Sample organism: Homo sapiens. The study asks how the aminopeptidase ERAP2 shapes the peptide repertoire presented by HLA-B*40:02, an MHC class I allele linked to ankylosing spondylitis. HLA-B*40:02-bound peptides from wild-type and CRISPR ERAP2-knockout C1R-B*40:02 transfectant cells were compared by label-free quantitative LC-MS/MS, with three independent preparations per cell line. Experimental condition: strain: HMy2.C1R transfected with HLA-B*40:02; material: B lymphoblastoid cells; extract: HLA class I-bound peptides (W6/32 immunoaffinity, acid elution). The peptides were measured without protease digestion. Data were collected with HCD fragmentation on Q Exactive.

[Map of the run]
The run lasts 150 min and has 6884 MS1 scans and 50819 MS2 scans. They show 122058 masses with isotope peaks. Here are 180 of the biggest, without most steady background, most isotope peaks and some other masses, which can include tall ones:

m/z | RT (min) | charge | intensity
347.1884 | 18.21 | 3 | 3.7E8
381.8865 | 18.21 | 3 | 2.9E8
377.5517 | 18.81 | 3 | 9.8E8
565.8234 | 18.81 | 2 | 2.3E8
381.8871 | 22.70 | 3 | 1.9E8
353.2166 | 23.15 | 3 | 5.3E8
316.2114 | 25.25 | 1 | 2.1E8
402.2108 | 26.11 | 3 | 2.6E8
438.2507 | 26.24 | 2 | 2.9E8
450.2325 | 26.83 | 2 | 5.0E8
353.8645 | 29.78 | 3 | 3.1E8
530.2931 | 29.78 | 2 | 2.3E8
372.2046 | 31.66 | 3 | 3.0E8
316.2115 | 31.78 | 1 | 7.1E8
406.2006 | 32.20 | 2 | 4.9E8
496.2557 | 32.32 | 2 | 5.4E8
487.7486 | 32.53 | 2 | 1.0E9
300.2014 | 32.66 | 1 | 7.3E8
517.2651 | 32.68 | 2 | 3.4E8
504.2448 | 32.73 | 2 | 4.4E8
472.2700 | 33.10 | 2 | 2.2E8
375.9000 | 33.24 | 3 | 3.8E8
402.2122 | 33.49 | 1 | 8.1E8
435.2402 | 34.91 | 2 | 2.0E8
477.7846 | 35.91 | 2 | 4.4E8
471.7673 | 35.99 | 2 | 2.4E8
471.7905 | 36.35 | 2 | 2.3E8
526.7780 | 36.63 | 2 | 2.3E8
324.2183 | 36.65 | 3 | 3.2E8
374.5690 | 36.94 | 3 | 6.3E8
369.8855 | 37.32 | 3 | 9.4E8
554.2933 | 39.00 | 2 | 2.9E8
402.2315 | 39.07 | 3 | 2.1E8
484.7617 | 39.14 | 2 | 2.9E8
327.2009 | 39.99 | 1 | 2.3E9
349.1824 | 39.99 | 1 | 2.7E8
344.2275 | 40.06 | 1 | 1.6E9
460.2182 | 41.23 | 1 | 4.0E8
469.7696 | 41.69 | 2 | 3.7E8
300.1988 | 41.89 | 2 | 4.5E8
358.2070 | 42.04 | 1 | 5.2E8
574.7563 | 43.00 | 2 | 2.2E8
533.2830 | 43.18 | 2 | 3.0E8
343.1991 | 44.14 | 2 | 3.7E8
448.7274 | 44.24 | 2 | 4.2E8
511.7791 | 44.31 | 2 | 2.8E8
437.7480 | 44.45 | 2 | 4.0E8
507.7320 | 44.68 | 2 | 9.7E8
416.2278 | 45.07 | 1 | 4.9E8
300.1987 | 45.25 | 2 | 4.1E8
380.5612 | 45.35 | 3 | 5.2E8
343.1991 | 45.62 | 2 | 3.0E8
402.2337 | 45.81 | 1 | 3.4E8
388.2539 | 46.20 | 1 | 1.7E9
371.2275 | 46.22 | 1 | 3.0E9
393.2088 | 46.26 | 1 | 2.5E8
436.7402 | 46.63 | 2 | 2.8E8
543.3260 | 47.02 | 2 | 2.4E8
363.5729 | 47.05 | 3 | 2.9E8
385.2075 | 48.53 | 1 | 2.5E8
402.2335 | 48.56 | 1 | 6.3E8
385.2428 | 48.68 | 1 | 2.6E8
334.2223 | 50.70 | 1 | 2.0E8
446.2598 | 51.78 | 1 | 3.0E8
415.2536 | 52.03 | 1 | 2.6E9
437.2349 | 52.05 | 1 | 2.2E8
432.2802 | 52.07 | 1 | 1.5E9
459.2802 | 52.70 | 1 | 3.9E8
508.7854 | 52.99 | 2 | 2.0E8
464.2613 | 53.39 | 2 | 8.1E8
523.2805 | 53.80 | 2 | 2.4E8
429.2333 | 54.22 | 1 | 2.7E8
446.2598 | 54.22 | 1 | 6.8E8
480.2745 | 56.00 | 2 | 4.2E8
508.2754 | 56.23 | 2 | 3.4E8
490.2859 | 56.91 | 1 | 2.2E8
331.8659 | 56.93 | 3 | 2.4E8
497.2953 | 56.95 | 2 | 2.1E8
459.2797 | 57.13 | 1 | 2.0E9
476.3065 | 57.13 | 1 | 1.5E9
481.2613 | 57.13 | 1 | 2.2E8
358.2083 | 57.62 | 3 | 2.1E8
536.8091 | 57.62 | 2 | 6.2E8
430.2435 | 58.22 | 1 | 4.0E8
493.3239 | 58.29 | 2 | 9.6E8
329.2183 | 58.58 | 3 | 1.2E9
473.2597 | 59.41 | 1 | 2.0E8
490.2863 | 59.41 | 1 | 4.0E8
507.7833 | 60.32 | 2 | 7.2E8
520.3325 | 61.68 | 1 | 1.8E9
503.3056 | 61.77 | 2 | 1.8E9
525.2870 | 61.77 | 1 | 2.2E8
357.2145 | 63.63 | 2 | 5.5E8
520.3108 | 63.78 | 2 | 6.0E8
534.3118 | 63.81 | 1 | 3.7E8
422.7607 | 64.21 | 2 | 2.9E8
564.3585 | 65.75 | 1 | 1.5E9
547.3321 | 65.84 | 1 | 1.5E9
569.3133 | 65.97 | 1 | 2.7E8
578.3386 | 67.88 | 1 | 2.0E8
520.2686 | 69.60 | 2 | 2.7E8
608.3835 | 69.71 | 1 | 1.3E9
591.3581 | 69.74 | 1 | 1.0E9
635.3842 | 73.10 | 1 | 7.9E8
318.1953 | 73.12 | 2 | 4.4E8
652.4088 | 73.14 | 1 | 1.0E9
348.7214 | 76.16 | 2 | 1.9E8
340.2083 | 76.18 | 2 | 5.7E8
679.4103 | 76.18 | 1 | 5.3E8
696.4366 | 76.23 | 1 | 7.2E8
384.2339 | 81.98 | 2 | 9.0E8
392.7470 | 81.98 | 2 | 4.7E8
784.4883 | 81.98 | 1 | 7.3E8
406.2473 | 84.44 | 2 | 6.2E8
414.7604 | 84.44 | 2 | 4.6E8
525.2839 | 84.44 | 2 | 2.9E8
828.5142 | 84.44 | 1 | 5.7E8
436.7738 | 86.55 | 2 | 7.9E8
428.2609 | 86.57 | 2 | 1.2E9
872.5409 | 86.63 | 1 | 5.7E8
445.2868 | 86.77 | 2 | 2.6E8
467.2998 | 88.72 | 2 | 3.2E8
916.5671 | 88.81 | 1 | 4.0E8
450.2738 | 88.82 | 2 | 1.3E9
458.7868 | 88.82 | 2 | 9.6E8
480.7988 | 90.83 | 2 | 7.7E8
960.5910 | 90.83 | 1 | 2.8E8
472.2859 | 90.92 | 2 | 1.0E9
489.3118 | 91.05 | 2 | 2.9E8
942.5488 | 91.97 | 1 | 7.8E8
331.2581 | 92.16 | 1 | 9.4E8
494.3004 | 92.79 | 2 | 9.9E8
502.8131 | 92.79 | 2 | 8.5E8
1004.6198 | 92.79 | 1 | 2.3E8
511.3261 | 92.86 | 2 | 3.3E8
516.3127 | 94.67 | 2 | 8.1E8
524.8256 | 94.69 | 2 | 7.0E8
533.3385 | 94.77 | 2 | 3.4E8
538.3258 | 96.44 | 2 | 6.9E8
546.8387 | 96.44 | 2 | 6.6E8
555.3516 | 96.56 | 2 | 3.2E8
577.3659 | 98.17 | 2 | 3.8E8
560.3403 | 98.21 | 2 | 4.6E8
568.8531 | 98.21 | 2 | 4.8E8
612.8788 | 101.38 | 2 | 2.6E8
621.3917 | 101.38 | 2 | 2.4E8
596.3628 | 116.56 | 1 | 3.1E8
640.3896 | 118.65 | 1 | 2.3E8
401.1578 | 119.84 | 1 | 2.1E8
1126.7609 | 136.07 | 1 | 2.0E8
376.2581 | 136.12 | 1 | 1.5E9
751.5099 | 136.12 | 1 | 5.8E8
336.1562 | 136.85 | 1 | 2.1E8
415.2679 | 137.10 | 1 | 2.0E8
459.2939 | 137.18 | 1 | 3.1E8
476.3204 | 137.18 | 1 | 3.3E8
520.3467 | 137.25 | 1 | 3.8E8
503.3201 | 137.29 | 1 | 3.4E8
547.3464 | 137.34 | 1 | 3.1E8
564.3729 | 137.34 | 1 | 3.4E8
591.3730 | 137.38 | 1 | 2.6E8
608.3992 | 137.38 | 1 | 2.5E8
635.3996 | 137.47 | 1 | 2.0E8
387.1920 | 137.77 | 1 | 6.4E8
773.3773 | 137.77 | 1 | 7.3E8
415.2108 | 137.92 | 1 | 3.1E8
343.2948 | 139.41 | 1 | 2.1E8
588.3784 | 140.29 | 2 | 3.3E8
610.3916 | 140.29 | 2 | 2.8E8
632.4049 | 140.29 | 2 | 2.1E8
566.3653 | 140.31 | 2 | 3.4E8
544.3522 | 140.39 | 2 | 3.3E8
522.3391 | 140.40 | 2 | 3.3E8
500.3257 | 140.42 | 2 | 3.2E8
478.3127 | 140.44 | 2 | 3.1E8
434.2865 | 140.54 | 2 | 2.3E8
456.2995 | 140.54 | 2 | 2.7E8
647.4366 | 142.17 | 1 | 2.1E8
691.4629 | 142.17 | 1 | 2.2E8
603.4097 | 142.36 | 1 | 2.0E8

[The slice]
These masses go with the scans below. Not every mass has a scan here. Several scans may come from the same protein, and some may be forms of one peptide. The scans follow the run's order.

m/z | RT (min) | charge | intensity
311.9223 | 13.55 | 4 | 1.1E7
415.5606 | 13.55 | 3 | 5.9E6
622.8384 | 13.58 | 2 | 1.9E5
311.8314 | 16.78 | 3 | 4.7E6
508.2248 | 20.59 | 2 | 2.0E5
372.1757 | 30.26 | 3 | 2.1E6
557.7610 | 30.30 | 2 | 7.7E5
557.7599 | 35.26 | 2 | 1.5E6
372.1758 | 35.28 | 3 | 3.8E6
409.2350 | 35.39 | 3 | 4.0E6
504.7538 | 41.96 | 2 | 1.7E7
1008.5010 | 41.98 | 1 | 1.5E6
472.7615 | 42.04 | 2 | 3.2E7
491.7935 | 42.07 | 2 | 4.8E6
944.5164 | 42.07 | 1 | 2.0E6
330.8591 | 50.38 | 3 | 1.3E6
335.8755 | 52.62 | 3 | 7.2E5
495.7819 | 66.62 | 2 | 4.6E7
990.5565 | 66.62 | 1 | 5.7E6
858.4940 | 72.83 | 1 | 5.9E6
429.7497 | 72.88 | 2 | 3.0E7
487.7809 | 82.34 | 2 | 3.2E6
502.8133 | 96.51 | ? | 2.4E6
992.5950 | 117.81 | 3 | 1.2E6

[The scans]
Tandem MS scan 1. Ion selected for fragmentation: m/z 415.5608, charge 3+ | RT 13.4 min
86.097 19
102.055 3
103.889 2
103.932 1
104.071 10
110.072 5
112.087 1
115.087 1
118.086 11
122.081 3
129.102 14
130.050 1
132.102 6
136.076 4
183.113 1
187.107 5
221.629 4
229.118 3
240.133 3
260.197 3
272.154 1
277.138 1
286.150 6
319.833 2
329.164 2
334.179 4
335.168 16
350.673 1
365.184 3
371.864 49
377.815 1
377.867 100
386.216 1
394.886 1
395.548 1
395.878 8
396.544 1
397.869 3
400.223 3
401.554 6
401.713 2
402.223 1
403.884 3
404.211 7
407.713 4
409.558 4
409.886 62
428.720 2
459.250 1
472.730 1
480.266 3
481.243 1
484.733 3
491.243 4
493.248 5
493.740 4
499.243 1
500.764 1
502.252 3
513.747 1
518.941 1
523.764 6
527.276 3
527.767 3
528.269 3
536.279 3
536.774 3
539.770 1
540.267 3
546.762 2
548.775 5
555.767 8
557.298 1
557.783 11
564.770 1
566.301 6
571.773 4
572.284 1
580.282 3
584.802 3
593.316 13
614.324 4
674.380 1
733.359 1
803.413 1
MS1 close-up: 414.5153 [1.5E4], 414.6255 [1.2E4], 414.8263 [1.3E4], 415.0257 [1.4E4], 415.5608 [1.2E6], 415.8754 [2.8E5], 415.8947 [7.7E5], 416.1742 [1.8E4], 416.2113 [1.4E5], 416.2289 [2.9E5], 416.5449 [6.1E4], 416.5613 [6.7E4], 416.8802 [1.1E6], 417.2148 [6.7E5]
Leading candidate: REREEREKL 0.99
From: Putative RNA-binding protein Luc7-like 2 (LUC7L2, Q9Y383)
Fragment annotation: 86.097 imm L/I, 102.055 imm E, 112.087 imm R-NH3, 132.102 y1, 221.629 b3²⁺, 260.197 y2, 286.150 b2, 350.673 b5²⁺, 402.223 y6²⁺, 409.558 p-H2O³⁺, 409.886 p-NH3³⁺, 428.720 b6²⁺, 480.266 y7²⁺, 484.733 b7-NH3²⁺, 493.248 b7²⁺, 536.279 y8-NH3²⁺, 548.775 b8-NH3²⁺, 557.298 b8²⁺, 674.380 y5, 803.413 y6

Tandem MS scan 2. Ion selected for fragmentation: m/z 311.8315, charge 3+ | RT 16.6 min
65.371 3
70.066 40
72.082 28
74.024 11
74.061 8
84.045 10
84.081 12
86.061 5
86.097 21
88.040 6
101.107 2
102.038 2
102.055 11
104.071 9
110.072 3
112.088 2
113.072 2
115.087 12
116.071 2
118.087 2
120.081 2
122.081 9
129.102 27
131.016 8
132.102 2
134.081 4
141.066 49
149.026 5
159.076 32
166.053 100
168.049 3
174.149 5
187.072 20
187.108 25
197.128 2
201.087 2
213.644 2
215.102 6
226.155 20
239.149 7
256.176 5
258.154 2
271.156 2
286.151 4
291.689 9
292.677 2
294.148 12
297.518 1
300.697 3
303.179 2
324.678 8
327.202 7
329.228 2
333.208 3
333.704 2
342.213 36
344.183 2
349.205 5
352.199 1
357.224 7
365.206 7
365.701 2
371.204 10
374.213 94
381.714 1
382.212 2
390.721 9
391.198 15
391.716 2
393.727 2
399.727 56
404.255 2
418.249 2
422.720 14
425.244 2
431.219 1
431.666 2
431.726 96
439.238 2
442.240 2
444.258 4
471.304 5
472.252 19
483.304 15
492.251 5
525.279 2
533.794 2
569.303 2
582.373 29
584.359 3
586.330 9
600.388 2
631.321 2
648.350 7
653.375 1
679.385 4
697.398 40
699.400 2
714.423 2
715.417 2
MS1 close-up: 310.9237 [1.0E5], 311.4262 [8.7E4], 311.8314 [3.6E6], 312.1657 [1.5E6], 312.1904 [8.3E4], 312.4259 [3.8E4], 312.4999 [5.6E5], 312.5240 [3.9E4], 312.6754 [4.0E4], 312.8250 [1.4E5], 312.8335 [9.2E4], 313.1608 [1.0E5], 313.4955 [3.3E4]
Leading candidate: ADVRTPKM[Oxidation] 0.99
From: Ferroptosis suppressor protein 1 (AIFM2, Q9BRQ8)
Fragment annotation: 70.066 imm P, 72.082 imm V, 74.061 imm T, 84.081 imm K-NH3, 88.040 imm D, 101.107 imm K, 102.055 y1-CH4SO, 112.088 imm R-NH3, 159.076 a2, 166.053 y1, 187.072 b2, 187.108 int(DV-CO), 215.102 int(DV), 226.155 int(PK), 256.176 int(VR), 258.154 int(RT), 292.677 y5-CH4SO²⁺, 294.148 y2, 324.678 y5²⁺, 327.202 y3-CH4SO, 342.213 y6-CH4SO²⁺, 357.224 int(VRT), 365.206 y6-H2O²⁺, 365.701 y6-NH3²⁺, 371.204 int(DVR), 374.213 y6²⁺, 391.198 y3, 399.727 y7-CH4SO²⁺, 422.720 y7-H2O²⁺, 431.726 y7²⁺, 442.240 b4, 472.252 int(DVRT), 483.304 int(RTPK), 492.251 y4, 525.279 b5-H2O, 631.321 y5-NH3, 648.350 y5

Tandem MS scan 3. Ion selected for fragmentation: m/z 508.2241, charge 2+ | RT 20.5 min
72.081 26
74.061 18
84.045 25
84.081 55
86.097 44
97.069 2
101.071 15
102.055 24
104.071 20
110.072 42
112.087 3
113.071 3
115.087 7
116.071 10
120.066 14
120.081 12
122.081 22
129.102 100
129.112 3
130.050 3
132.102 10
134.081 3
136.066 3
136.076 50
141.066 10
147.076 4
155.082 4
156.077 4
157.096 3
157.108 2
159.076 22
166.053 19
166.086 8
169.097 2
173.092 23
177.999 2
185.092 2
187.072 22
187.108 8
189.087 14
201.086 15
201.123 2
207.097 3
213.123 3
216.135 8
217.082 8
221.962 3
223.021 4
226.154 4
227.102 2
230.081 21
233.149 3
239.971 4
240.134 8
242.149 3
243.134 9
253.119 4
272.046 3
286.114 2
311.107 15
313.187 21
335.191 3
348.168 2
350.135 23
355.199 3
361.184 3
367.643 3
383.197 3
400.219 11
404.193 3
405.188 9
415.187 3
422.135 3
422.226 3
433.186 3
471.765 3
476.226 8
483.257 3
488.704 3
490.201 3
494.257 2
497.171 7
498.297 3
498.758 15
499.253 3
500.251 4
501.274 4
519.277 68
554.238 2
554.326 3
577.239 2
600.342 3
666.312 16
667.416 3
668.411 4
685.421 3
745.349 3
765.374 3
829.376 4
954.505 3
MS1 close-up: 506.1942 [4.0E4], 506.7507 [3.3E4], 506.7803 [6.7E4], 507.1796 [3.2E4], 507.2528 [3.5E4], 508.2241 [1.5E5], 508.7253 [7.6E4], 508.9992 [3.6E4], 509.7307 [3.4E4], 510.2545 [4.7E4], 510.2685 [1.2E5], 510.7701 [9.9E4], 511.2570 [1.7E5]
Leading candidate: GEYM[Oxidation]PSKST 0.99
From: Zinc finger MYM-type protein 5 (ZMYM5, Q9UJ78)
Fragment annotation: 74.061 imm T, 84.045 imm E-H2O, 84.081 imm K-NH3, 102.055 y1-H2O, 120.066 y1, 136.076 imm Y, 159.076 a2, 187.072 b2, 189.087 y2-H2O, 207.097 y2, 313.187 int(PSK), 335.191 y3, 350.135 b3, 400.219 int(PSKS), 415.187 y7²⁺, 422.226 y4, 476.226 p-CH4SO²⁺, 497.171 b4, 519.277 y5, 666.312 y6, 745.349 b7-CH4SO, 765.374 y7-CH4SO, 829.376 y7

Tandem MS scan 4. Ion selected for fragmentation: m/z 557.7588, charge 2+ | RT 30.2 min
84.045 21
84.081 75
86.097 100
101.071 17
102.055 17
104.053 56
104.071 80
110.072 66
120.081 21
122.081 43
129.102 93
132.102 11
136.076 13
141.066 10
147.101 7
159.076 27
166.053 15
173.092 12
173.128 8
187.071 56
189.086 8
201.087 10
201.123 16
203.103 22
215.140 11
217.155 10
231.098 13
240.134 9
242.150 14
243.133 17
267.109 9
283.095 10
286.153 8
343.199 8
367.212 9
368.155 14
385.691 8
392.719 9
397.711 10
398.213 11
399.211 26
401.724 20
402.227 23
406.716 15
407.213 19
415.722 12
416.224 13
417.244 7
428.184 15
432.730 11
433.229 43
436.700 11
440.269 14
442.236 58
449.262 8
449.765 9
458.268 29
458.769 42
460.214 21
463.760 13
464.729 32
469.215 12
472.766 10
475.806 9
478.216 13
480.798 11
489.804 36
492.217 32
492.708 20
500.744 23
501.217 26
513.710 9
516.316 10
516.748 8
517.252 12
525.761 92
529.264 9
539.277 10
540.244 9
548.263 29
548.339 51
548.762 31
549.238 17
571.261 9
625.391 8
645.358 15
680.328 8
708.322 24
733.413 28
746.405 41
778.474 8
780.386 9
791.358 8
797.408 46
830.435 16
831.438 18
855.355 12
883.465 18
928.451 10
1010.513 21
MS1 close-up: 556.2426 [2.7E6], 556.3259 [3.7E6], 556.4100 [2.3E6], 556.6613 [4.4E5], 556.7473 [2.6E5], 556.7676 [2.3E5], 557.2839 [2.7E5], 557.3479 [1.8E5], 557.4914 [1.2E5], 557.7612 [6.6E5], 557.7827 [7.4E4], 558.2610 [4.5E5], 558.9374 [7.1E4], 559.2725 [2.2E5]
Leading candidate: GEMPRHM[Oxidation]QL 0.99
From: DNA replication licensing factor MCM5 (MCM5, P33992)
Fragment annotation: 84.045 imm E-H2O, 86.097 imm L/I, 101.071 imm Q, 102.055 imm E, 104.053 imm M, 110.072 imm H, 132.102 y1, 159.076 a2, 187.071 b2, 242.150 y2-H2O, 243.133 y2-NH3, 343.199 y3-CH4SO, 367.212 y6-CH4SO²⁺, 399.211 y6²⁺, 428.184 b7²⁺, 432.730 y7-CH4SO²⁺, 464.729 y7²⁺, 492.217 b8²⁺, 525.761 p-CH4SO²⁺, 548.762 p-H2O²⁺, 549.238 p-NH3²⁺, 571.261 b5, 680.328 a6, 708.322 b6, 733.413 y6-CH4SO, 780.386 y6-NH3, 791.358 b7-CH4SO, 797.408 y6, 855.355 b7, 928.451 y7

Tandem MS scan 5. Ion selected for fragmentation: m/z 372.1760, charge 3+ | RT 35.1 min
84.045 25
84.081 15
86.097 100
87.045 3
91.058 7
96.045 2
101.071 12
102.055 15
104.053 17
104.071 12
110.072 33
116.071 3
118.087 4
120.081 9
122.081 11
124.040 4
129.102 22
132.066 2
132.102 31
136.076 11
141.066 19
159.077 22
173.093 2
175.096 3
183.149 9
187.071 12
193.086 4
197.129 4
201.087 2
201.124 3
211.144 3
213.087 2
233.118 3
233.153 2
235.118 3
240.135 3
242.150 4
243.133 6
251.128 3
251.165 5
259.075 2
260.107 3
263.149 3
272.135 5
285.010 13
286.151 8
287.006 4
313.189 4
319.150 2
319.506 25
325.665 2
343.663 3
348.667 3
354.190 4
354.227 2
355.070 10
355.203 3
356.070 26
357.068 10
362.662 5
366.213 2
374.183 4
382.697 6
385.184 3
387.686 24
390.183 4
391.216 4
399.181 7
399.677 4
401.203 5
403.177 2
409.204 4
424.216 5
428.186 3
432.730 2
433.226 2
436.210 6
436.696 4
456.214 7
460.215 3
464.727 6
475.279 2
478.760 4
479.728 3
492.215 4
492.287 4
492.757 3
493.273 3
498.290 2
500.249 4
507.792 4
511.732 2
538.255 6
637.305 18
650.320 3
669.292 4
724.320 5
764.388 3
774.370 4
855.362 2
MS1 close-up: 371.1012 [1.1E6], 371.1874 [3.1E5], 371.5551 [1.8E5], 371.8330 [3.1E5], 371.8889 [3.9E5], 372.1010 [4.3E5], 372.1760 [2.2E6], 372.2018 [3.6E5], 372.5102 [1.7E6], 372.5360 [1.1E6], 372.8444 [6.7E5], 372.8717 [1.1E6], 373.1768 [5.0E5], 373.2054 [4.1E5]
The same neutral mass as scan 4, at another charge, but 5 min later. A modification may sit on another residue here, which would move the fragments between the two sites. The peaks in common include scan 4's b2, b7, b7²⁺, b8²⁺, y1 and y7²⁺.
Leading candidate: GEM[Oxidation]PRHMQL 0.98
From: DNA replication licensing factor MCM5 (MCM5, P33992)
Fragment annotation: 84.045 imm E-H2O, 86.097 imm L/I, 101.071 imm Q, 102.055 imm E, 104.053 imm M, 110.072 imm H, 132.102 y1, 159.077 a2, 187.071 b2, 242.150 y2-H2O, 243.133 y2-NH3, 362.662 b6²⁺, 382.697 y6-NH3²⁺, 391.216 y6²⁺, 428.186 b7²⁺, 432.730 y7-CH4SO²⁺, 456.214 y7-NH3²⁺, 464.727 y7²⁺, 492.215 b8²⁺, 538.255 int(M[Oxidation]PRH), 650.320 int(PRHMQ), 724.320 b6, 764.388 y6-NH3, 855.362 b7

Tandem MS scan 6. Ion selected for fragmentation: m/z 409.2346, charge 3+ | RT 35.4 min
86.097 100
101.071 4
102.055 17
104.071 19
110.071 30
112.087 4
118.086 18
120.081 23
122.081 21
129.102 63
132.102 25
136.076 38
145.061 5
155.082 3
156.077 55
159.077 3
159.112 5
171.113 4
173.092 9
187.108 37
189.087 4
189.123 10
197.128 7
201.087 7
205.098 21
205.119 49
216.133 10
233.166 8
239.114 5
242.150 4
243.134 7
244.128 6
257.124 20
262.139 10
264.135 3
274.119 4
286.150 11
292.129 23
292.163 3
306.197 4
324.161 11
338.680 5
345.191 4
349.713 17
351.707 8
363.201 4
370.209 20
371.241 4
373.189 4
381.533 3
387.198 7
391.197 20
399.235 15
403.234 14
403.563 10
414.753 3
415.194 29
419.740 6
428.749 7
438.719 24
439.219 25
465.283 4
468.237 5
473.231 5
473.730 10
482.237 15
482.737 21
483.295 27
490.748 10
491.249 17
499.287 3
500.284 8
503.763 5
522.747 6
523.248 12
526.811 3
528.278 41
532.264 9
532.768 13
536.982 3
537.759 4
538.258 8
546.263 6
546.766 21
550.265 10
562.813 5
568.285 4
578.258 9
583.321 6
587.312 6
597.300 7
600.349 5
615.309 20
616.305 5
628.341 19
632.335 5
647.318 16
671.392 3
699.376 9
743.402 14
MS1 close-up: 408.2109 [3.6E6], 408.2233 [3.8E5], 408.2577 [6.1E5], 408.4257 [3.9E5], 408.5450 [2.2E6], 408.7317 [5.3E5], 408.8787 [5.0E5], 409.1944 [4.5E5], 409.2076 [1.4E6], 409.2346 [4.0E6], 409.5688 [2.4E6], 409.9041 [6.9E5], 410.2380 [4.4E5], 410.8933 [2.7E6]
Leading candidate: RELESKILTH 0.99
From: SUN domain-containing protein 2 (SUN2, Q9UH99)
Fragment annotation: 86.097 imm L/I, 102.055 imm E, 110.071 imm H, 112.087 imm R-NH3, 156.077 y1, 239.114 y2-H2O, 242.150 y4²⁺, 257.124 y2, 286.150 b2, 306.197 y5²⁺, 349.713 y6²⁺, 363.201 b6-H2O²⁺, 370.209 y3, 371.241 a3, 399.235 b3, 403.234 p-H2O³⁺, 403.563 p-NH3³⁺, 419.740 b7-H2O²⁺, 428.749 b7²⁺, 465.283 y4-H2O, 483.295 y4, 500.284 a4, 526.811 b9-H2O²⁺, 528.278 b4, 587.312 a5, 597.300 b5-H2O, 615.309 b5, 743.402 b6

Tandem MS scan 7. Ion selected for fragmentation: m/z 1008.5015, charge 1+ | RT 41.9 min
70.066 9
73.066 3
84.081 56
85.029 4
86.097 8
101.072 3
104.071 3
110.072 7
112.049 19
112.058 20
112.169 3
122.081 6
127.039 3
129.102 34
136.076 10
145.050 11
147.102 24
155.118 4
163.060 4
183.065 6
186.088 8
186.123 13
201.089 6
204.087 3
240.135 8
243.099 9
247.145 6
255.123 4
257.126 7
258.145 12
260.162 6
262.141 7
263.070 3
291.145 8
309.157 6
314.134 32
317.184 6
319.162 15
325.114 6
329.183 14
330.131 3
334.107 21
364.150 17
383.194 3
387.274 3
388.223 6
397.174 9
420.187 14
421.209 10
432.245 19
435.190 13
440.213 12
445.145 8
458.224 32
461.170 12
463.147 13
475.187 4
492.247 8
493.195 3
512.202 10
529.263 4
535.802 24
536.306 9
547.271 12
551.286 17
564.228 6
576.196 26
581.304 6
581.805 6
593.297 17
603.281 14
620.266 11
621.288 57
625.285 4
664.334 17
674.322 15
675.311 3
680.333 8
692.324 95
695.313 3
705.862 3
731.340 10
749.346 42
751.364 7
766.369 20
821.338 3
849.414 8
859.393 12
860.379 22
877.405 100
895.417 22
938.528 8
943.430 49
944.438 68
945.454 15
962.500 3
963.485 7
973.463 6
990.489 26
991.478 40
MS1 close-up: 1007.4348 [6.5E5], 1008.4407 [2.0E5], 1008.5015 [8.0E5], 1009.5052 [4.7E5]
Leading candidate: KEAEYAGQL 0.99
From: Ski-like protein (SKIL, P12757)
Fragment annotation: 84.081 imm K-NH3, 86.097 imm L/I, 101.072 imm Q, 136.076 imm Y, 257.126 int(AGQ), 258.145 b2, 260.162 y2, 317.184 y3, 329.183 b3, 330.131 int(EAE), 364.150 int(AEY), 388.223 y4, 420.187 int(YAGQ), 435.190 int(AEYA), 440.213 b4-H2O, 458.224 b4, 493.195 int(EAEY), 551.286 y5, 593.297 a5, 603.281 b5-H2O, 621.288 b5, 664.334 a6, 674.322 b6-H2O, 675.311 b6-NH3, 680.333 y6, 692.324 b6, 731.340 b7-H2O, 749.346 b7, 751.364 y7, 849.414 a8, 859.393 b8-H2O, 860.379 b8-NH3, 877.405 b8, 990.489 p-H2O, 991.478 p-NH3

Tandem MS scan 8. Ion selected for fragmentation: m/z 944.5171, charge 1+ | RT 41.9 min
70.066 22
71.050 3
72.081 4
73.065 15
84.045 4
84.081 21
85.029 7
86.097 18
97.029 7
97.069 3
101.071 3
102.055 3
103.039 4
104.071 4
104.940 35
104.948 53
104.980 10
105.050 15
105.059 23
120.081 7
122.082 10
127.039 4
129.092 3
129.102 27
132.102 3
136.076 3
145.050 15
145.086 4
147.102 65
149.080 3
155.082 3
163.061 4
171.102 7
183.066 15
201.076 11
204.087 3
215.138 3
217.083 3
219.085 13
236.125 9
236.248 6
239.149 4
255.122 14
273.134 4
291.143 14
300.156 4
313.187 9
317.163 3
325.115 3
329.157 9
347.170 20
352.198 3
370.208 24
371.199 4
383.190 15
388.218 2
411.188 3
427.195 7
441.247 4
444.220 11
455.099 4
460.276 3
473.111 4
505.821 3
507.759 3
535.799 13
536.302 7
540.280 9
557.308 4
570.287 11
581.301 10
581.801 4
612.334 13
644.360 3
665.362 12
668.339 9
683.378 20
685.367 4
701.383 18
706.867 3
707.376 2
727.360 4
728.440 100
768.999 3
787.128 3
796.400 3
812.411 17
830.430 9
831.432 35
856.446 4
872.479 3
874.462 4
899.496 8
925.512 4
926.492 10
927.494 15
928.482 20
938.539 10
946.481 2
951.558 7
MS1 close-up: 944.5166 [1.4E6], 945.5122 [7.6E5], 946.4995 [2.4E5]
Leading candidate: SEARIQQL 0.95
From: SUN domain-containing protein 2 (SUN2, Q9UH99)
Fragment annotation: 84.045 imm E-H2O, 86.097 imm L/I, 101.071 imm Q, 102.055 imm E, 132.102 y1, 217.083 b2, 370.208 y3-H2O, 388.218 y3, 427.195 b4-NH3, 444.220 b4, 540.280 b5-NH3, 557.308 b5, 668.339 b6-NH3, 685.367 b6, 728.440 y6, 796.400 b7-NH3, 926.492 p-H2O, 927.494 p-NH3

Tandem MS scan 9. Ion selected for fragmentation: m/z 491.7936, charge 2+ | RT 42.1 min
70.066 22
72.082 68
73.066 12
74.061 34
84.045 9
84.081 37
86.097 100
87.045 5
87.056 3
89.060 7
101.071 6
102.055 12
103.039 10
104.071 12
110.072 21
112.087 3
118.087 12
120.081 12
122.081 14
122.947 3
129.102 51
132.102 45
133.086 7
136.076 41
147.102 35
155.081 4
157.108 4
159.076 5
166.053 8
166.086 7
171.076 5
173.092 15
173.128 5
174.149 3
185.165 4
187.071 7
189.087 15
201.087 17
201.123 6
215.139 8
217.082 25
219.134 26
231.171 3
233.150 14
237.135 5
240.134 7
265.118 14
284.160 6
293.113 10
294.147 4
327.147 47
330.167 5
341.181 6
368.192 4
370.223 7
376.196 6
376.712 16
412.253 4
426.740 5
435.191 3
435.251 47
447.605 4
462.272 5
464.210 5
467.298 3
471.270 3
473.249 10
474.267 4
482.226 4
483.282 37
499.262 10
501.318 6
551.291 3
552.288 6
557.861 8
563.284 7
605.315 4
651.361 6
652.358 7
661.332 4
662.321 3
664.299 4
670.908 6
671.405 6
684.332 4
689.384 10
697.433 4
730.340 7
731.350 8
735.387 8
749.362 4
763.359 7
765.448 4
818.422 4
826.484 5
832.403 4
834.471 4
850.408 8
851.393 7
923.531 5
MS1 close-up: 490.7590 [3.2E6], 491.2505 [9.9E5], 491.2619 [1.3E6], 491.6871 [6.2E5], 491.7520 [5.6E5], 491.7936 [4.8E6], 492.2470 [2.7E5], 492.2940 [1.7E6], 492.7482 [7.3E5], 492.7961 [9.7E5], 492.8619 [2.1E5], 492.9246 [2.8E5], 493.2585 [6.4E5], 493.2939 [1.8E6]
Leading candidate: RENVPRVL 0.75; else RENVPRVI 0.15
Leucine and isoleucine cannot be told apart here.
From: Sterol O-acyltransferase 1 (SOAT1, P35610) (or a close relative)
Fragment annotation (first sequence): 70.066 imm P, 72.082 imm V, 84.045 imm E-H2O, 86.097 imm L/I, 87.056 imm N, 102.055 imm E, 112.087 imm R-NH3, 132.102 y1, 231.171 y2, 376.712 b6²⁺, 467.298 y4-NH3, 471.270 a4, 483.282 p-NH3²⁺, 499.262 b4, 697.433 y6, 735.387 b6-NH3, 826.484 y7

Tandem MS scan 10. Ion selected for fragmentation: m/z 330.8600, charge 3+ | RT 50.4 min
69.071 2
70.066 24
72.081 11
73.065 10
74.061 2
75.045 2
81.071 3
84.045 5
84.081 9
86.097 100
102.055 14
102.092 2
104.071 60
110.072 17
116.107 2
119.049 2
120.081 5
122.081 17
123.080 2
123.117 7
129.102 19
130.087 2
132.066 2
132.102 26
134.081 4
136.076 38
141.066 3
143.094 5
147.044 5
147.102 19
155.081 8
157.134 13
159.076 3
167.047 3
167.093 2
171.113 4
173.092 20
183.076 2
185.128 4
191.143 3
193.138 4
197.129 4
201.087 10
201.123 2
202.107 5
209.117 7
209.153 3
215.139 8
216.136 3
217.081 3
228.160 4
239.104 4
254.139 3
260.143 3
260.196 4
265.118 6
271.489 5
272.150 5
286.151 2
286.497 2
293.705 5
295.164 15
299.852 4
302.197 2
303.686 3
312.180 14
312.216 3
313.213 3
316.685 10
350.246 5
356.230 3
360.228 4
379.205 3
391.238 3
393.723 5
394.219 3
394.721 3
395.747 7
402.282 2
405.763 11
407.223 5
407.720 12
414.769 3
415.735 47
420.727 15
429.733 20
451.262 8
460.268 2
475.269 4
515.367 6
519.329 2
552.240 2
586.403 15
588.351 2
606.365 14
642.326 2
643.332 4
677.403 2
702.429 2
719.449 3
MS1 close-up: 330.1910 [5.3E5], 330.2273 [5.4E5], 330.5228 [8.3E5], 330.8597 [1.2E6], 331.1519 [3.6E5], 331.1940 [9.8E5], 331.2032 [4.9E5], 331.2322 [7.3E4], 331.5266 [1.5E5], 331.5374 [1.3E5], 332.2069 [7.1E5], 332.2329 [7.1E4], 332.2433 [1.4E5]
Leading candidate: AEALSKMKL 0.99
From: DNA replication licensing factor MCM5 (MCM5, P33992)
Fragment annotation: 84.045 imm E-H2O, 84.081 imm K-NH3, 86.097 imm L/I, 102.055 imm E, 132.102 y1, 173.092 a2, 183.076 b2-H2O, 201.087 b2, 260.196 y2, 303.686 y5²⁺, 360.228 y6²⁺, 391.238 y3, 395.747 y7²⁺, 451.262 y8-H2O²⁺, 460.268 y8²⁺, 475.269 int(SKMK), 519.329 y4, 588.351 y5-H2O, 606.365 y5, 702.429 y6-NH3, 719.449 y6

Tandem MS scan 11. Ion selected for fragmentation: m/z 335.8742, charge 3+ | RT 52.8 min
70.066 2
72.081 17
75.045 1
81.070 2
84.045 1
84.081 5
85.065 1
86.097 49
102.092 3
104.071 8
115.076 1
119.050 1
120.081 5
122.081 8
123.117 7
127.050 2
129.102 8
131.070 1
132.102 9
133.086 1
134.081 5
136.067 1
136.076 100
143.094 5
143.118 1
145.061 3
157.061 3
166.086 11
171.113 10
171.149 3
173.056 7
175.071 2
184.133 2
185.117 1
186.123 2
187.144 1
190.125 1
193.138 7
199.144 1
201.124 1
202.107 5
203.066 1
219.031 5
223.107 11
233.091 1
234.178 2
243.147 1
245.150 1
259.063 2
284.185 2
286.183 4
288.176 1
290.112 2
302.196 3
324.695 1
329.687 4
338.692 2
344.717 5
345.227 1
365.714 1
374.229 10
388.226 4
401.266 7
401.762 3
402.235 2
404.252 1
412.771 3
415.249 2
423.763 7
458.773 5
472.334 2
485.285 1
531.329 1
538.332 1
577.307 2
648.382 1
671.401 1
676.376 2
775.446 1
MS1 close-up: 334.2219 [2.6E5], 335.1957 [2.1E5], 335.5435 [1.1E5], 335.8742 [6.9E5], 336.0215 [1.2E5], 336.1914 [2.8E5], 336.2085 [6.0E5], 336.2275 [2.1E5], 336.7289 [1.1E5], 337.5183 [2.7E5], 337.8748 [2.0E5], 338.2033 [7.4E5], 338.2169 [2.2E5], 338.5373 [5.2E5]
Leading candidate: REYKVVVL 0.75; else anything else 0.25
From: Ras-related protein Rap-2a (RAP2A, P10114) (or a close relative), if the peptide is right
Fragment annotation: 72.081 imm V, 84.045 imm E-H2O, 84.081 imm K-NH3, 86.097 imm L/I, 132.102 y1, 136.076 imm Y, 171.149 int(VV-CO), 199.144 int(VV), 329.687 b5-H2O²⁺, 338.692 b5²⁺, 388.226 b6²⁺, 577.307 b4, 648.382 a5, 676.376 b5, 775.446 b6

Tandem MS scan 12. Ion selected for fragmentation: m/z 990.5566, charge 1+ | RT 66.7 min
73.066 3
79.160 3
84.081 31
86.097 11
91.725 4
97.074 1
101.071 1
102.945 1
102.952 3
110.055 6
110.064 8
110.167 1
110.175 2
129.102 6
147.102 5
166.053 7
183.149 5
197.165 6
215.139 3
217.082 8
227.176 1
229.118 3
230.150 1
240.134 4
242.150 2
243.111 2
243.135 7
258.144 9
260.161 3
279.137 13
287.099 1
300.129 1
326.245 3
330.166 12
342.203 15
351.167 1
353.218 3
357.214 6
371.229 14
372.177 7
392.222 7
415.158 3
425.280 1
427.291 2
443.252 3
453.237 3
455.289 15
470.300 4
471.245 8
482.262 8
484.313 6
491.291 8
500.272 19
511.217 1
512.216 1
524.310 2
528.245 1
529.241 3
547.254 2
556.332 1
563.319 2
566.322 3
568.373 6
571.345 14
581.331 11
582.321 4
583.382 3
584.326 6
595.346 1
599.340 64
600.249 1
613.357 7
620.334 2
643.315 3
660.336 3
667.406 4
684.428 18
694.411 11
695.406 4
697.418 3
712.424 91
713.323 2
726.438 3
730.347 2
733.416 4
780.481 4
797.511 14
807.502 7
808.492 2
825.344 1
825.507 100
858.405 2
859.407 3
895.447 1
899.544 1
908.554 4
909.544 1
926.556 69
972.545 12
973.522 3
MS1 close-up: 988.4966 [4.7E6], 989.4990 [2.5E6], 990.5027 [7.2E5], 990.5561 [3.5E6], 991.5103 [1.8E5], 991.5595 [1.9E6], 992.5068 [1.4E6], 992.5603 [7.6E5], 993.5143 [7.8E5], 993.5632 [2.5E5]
Leading candidate: KELEVLLM[Oxidation] 0.99
From: Large ribosomal subunit protein eL32 (RPL32, P62910)
Fragment annotation: 84.081 imm K-NH3, 86.097 imm L/I, 166.053 y1, 215.139 y2-CH4SO, 227.176 int(LL), 229.118 int(EV), 230.150 a2, 243.135 int(EL), 258.144 b2, 279.137 y2, 326.245 int(VLL), 342.203 int(LEV), 371.229 b3, 372.177 int(ELE), 392.222 y3, 427.291 y4-CH4SO, 455.289 int(LEVL), 471.245 int(ELEV), 482.262 b4-H2O, 491.291 y4, 500.272 b4, 556.332 y5-CH4SO, 571.345 a5, 581.331 b5-H2O, 599.340 b5, 620.334 y5, 684.428 a6, 694.411 b6-H2O, 712.424 b6, 733.416 y6, 797.511 a7, 807.502 b7-H2O, 825.507 b7, 926.556 p-CH4SO, 972.545 p-H2O, 973.522 p-NH3

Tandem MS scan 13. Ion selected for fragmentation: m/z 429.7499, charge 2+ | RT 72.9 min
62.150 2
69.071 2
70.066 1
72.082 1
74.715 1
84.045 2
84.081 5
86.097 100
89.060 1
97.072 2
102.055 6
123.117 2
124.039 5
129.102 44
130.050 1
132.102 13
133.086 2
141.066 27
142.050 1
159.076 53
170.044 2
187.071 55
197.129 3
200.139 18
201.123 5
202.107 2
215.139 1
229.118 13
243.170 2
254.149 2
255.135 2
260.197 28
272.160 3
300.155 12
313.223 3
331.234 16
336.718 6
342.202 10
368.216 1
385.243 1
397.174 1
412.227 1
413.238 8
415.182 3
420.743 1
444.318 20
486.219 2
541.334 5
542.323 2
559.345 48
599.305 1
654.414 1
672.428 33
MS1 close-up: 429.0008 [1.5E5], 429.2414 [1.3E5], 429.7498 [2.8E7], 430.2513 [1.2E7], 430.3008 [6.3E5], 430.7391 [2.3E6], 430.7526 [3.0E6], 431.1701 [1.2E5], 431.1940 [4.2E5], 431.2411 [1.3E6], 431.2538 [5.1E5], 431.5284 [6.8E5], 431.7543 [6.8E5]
Leading candidate: GEIDLAKL 0.99
From: DNA replication licensing factor MCM5 (MCM5, P33992)
Fragment annotation: 84.045 imm E-H2O, 84.081 imm K-NH3, 86.097 imm L/I, 102.055 imm E, 132.102 y1, 159.076 a2, 187.071 b2, 200.139 int(AK), 201.123 int(ID-CO), 229.118 int(ID), 243.170 y2-NH3, 260.197 y2, 272.160 a3, 300.155 b3, 313.223 y3-H2O, 331.234 y3, 336.718 y6²⁺, 342.202 int(IDL), 397.174 b4-H2O, 413.238 int(IDLA), 415.182 b4, 420.743 p-H2O²⁺, 444.318 y4, 541.334 y5-H2O, 542.323 y5-NH3, 559.345 y5, 599.305 b6, 654.414 y6-H2O, 672.428 y6

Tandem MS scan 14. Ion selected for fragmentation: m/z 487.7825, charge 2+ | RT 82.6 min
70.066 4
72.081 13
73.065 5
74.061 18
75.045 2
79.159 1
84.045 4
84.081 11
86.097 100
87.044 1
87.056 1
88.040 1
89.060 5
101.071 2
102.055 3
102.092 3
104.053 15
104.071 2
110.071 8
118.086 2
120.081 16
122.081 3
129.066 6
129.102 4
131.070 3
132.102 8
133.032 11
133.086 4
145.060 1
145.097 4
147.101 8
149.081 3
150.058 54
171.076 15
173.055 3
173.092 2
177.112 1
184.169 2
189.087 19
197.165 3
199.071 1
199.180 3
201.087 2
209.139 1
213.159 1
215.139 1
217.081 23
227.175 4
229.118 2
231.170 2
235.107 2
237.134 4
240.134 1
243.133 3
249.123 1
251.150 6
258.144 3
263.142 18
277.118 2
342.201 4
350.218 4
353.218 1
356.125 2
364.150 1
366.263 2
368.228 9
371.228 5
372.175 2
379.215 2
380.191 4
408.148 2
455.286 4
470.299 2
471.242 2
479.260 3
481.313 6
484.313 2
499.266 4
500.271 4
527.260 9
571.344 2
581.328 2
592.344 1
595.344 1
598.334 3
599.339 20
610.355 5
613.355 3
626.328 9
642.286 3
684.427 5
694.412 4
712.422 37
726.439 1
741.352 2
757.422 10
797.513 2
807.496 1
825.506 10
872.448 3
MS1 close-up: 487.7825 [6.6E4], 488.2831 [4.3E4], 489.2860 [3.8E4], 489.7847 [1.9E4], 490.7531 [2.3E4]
Against scan 12, the neutral mass is about 16.00 Da lighter. Shared peaks include that scan's b2, b3, b4, b5, b6 and b7. Shifted by that mass: scan 12's y1 to 150.058, y2 to 263.142.
Leading candidate: KELEVLLM 0.99
From: Large ribosomal subunit protein eL32 (RPL32, P62910)
Fragment annotation: 72.081 imm V, 84.045 imm E-H2O, 84.081 imm K-NH3, 86.097 imm L/I, 102.055 imm E, 104.053 imm M, 150.058 y1, 199.180 int(LL-CO), 213.159 int(VL), 215.139 int(EL-CO), 227.175 int(LL), 229.118 int(EV), 240.134 b2-H2O, 243.133 int(EL), 258.144 b2, 263.142 y2, 342.201 int(LEV), 353.218 b3-H2O, 371.228 b3, 372.175 int(ELE), 455.286 int(LEVL), 471.242 int(ELEV), 500.271 b4, 571.344 a5, 581.328 b5-H2O, 599.339 b5, 684.427 a6, 694.412 b6-H2O, 712.422 b6, 797.513 a7, 807.496 b7-H2O, 825.506 b7

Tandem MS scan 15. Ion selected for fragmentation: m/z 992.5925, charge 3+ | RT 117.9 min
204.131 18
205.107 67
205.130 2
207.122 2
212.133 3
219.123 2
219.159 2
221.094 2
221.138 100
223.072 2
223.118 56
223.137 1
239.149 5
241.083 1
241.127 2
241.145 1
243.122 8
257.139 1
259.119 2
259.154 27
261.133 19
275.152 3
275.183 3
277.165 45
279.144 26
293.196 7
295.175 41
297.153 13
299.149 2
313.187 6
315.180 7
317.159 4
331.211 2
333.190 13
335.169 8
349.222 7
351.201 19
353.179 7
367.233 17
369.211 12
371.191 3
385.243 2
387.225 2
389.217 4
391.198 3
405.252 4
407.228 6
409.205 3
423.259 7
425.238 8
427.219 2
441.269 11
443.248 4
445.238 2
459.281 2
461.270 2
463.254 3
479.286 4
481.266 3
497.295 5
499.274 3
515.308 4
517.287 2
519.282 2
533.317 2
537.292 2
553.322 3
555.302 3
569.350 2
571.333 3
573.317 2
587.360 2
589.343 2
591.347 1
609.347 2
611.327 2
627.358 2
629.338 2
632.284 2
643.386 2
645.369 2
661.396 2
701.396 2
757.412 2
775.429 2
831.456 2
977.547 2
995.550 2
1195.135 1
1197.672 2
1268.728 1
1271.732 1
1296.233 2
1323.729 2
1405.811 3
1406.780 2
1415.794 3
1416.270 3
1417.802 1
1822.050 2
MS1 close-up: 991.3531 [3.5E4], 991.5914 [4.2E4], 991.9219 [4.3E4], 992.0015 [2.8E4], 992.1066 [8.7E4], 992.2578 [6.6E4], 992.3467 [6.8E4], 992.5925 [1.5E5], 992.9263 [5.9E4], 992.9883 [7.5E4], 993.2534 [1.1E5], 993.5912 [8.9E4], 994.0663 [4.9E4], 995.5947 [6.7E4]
Leading candidate: none found

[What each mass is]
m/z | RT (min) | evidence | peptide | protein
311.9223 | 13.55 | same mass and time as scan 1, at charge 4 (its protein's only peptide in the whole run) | REREEREKL | LUC7L2 (rests on one peptide)
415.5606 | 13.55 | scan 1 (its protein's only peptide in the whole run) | REREEREKL | LUC7L2 (rests on one peptide)
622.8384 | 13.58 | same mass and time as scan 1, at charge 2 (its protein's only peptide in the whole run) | REREEREKL | LUC7L2 (rests on one peptide)
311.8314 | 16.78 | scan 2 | ADVRTPKM[Oxidation] | AIFM2
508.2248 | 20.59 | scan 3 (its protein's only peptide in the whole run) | GEYM[Oxidation]PSKST | ZMYM5 (rests on one peptide)
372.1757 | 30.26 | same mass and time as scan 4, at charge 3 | GEMPRHM[Oxidation]QL | MCM5
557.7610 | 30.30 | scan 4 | GEMPRHM[Oxidation]QL | MCM5
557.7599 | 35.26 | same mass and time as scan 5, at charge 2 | GEM[Oxidation]PRHMQL | MCM5
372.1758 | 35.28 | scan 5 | GEM[Oxidation]PRHMQL | MCM5
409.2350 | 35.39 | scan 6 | RELESKILTH | SUN2
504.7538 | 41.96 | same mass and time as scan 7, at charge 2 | KEAEYAGQL | SKIL
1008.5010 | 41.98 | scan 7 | KEAEYAGQL | SKIL
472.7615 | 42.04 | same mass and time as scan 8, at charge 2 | SEARIQQL | SUN2
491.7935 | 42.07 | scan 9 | RENVPRVL (I or L uncertain) | SOAT1 (or a close relative)
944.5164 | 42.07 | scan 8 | SEARIQQL | SUN2
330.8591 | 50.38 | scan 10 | AEALSKMKL | MCM5
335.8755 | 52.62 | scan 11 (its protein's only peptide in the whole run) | REYKVVVL (uncertain) | RAP2A (or a close relative), if the peptide is right (rests on one peptide)
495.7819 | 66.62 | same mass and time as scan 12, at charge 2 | KELEVLLM[Oxidation] | RPL32
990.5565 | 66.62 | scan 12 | KELEVLLM[Oxidation] | RPL32
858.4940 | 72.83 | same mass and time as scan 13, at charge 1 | GEIDLAKL | MCM5
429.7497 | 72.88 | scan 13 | GEIDLAKL | MCM5
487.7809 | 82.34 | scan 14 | KELEVLLM | RPL32
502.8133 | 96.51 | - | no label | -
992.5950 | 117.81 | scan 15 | no label | -

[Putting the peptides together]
- Scans 4, 5, 10 and 13: 3 peptides of DNA replication licensing factor MCM5 (MCM5, P33992). These scans cover residues 239-247, 552-559 and 620-628 of its 734 residues.
- Scans 6 and 8: 2 peptides of SUN domain-containing protein 2 (SUN2, Q9UH99). These scans cover residues 384-391 and 486-495 of its 717 residues.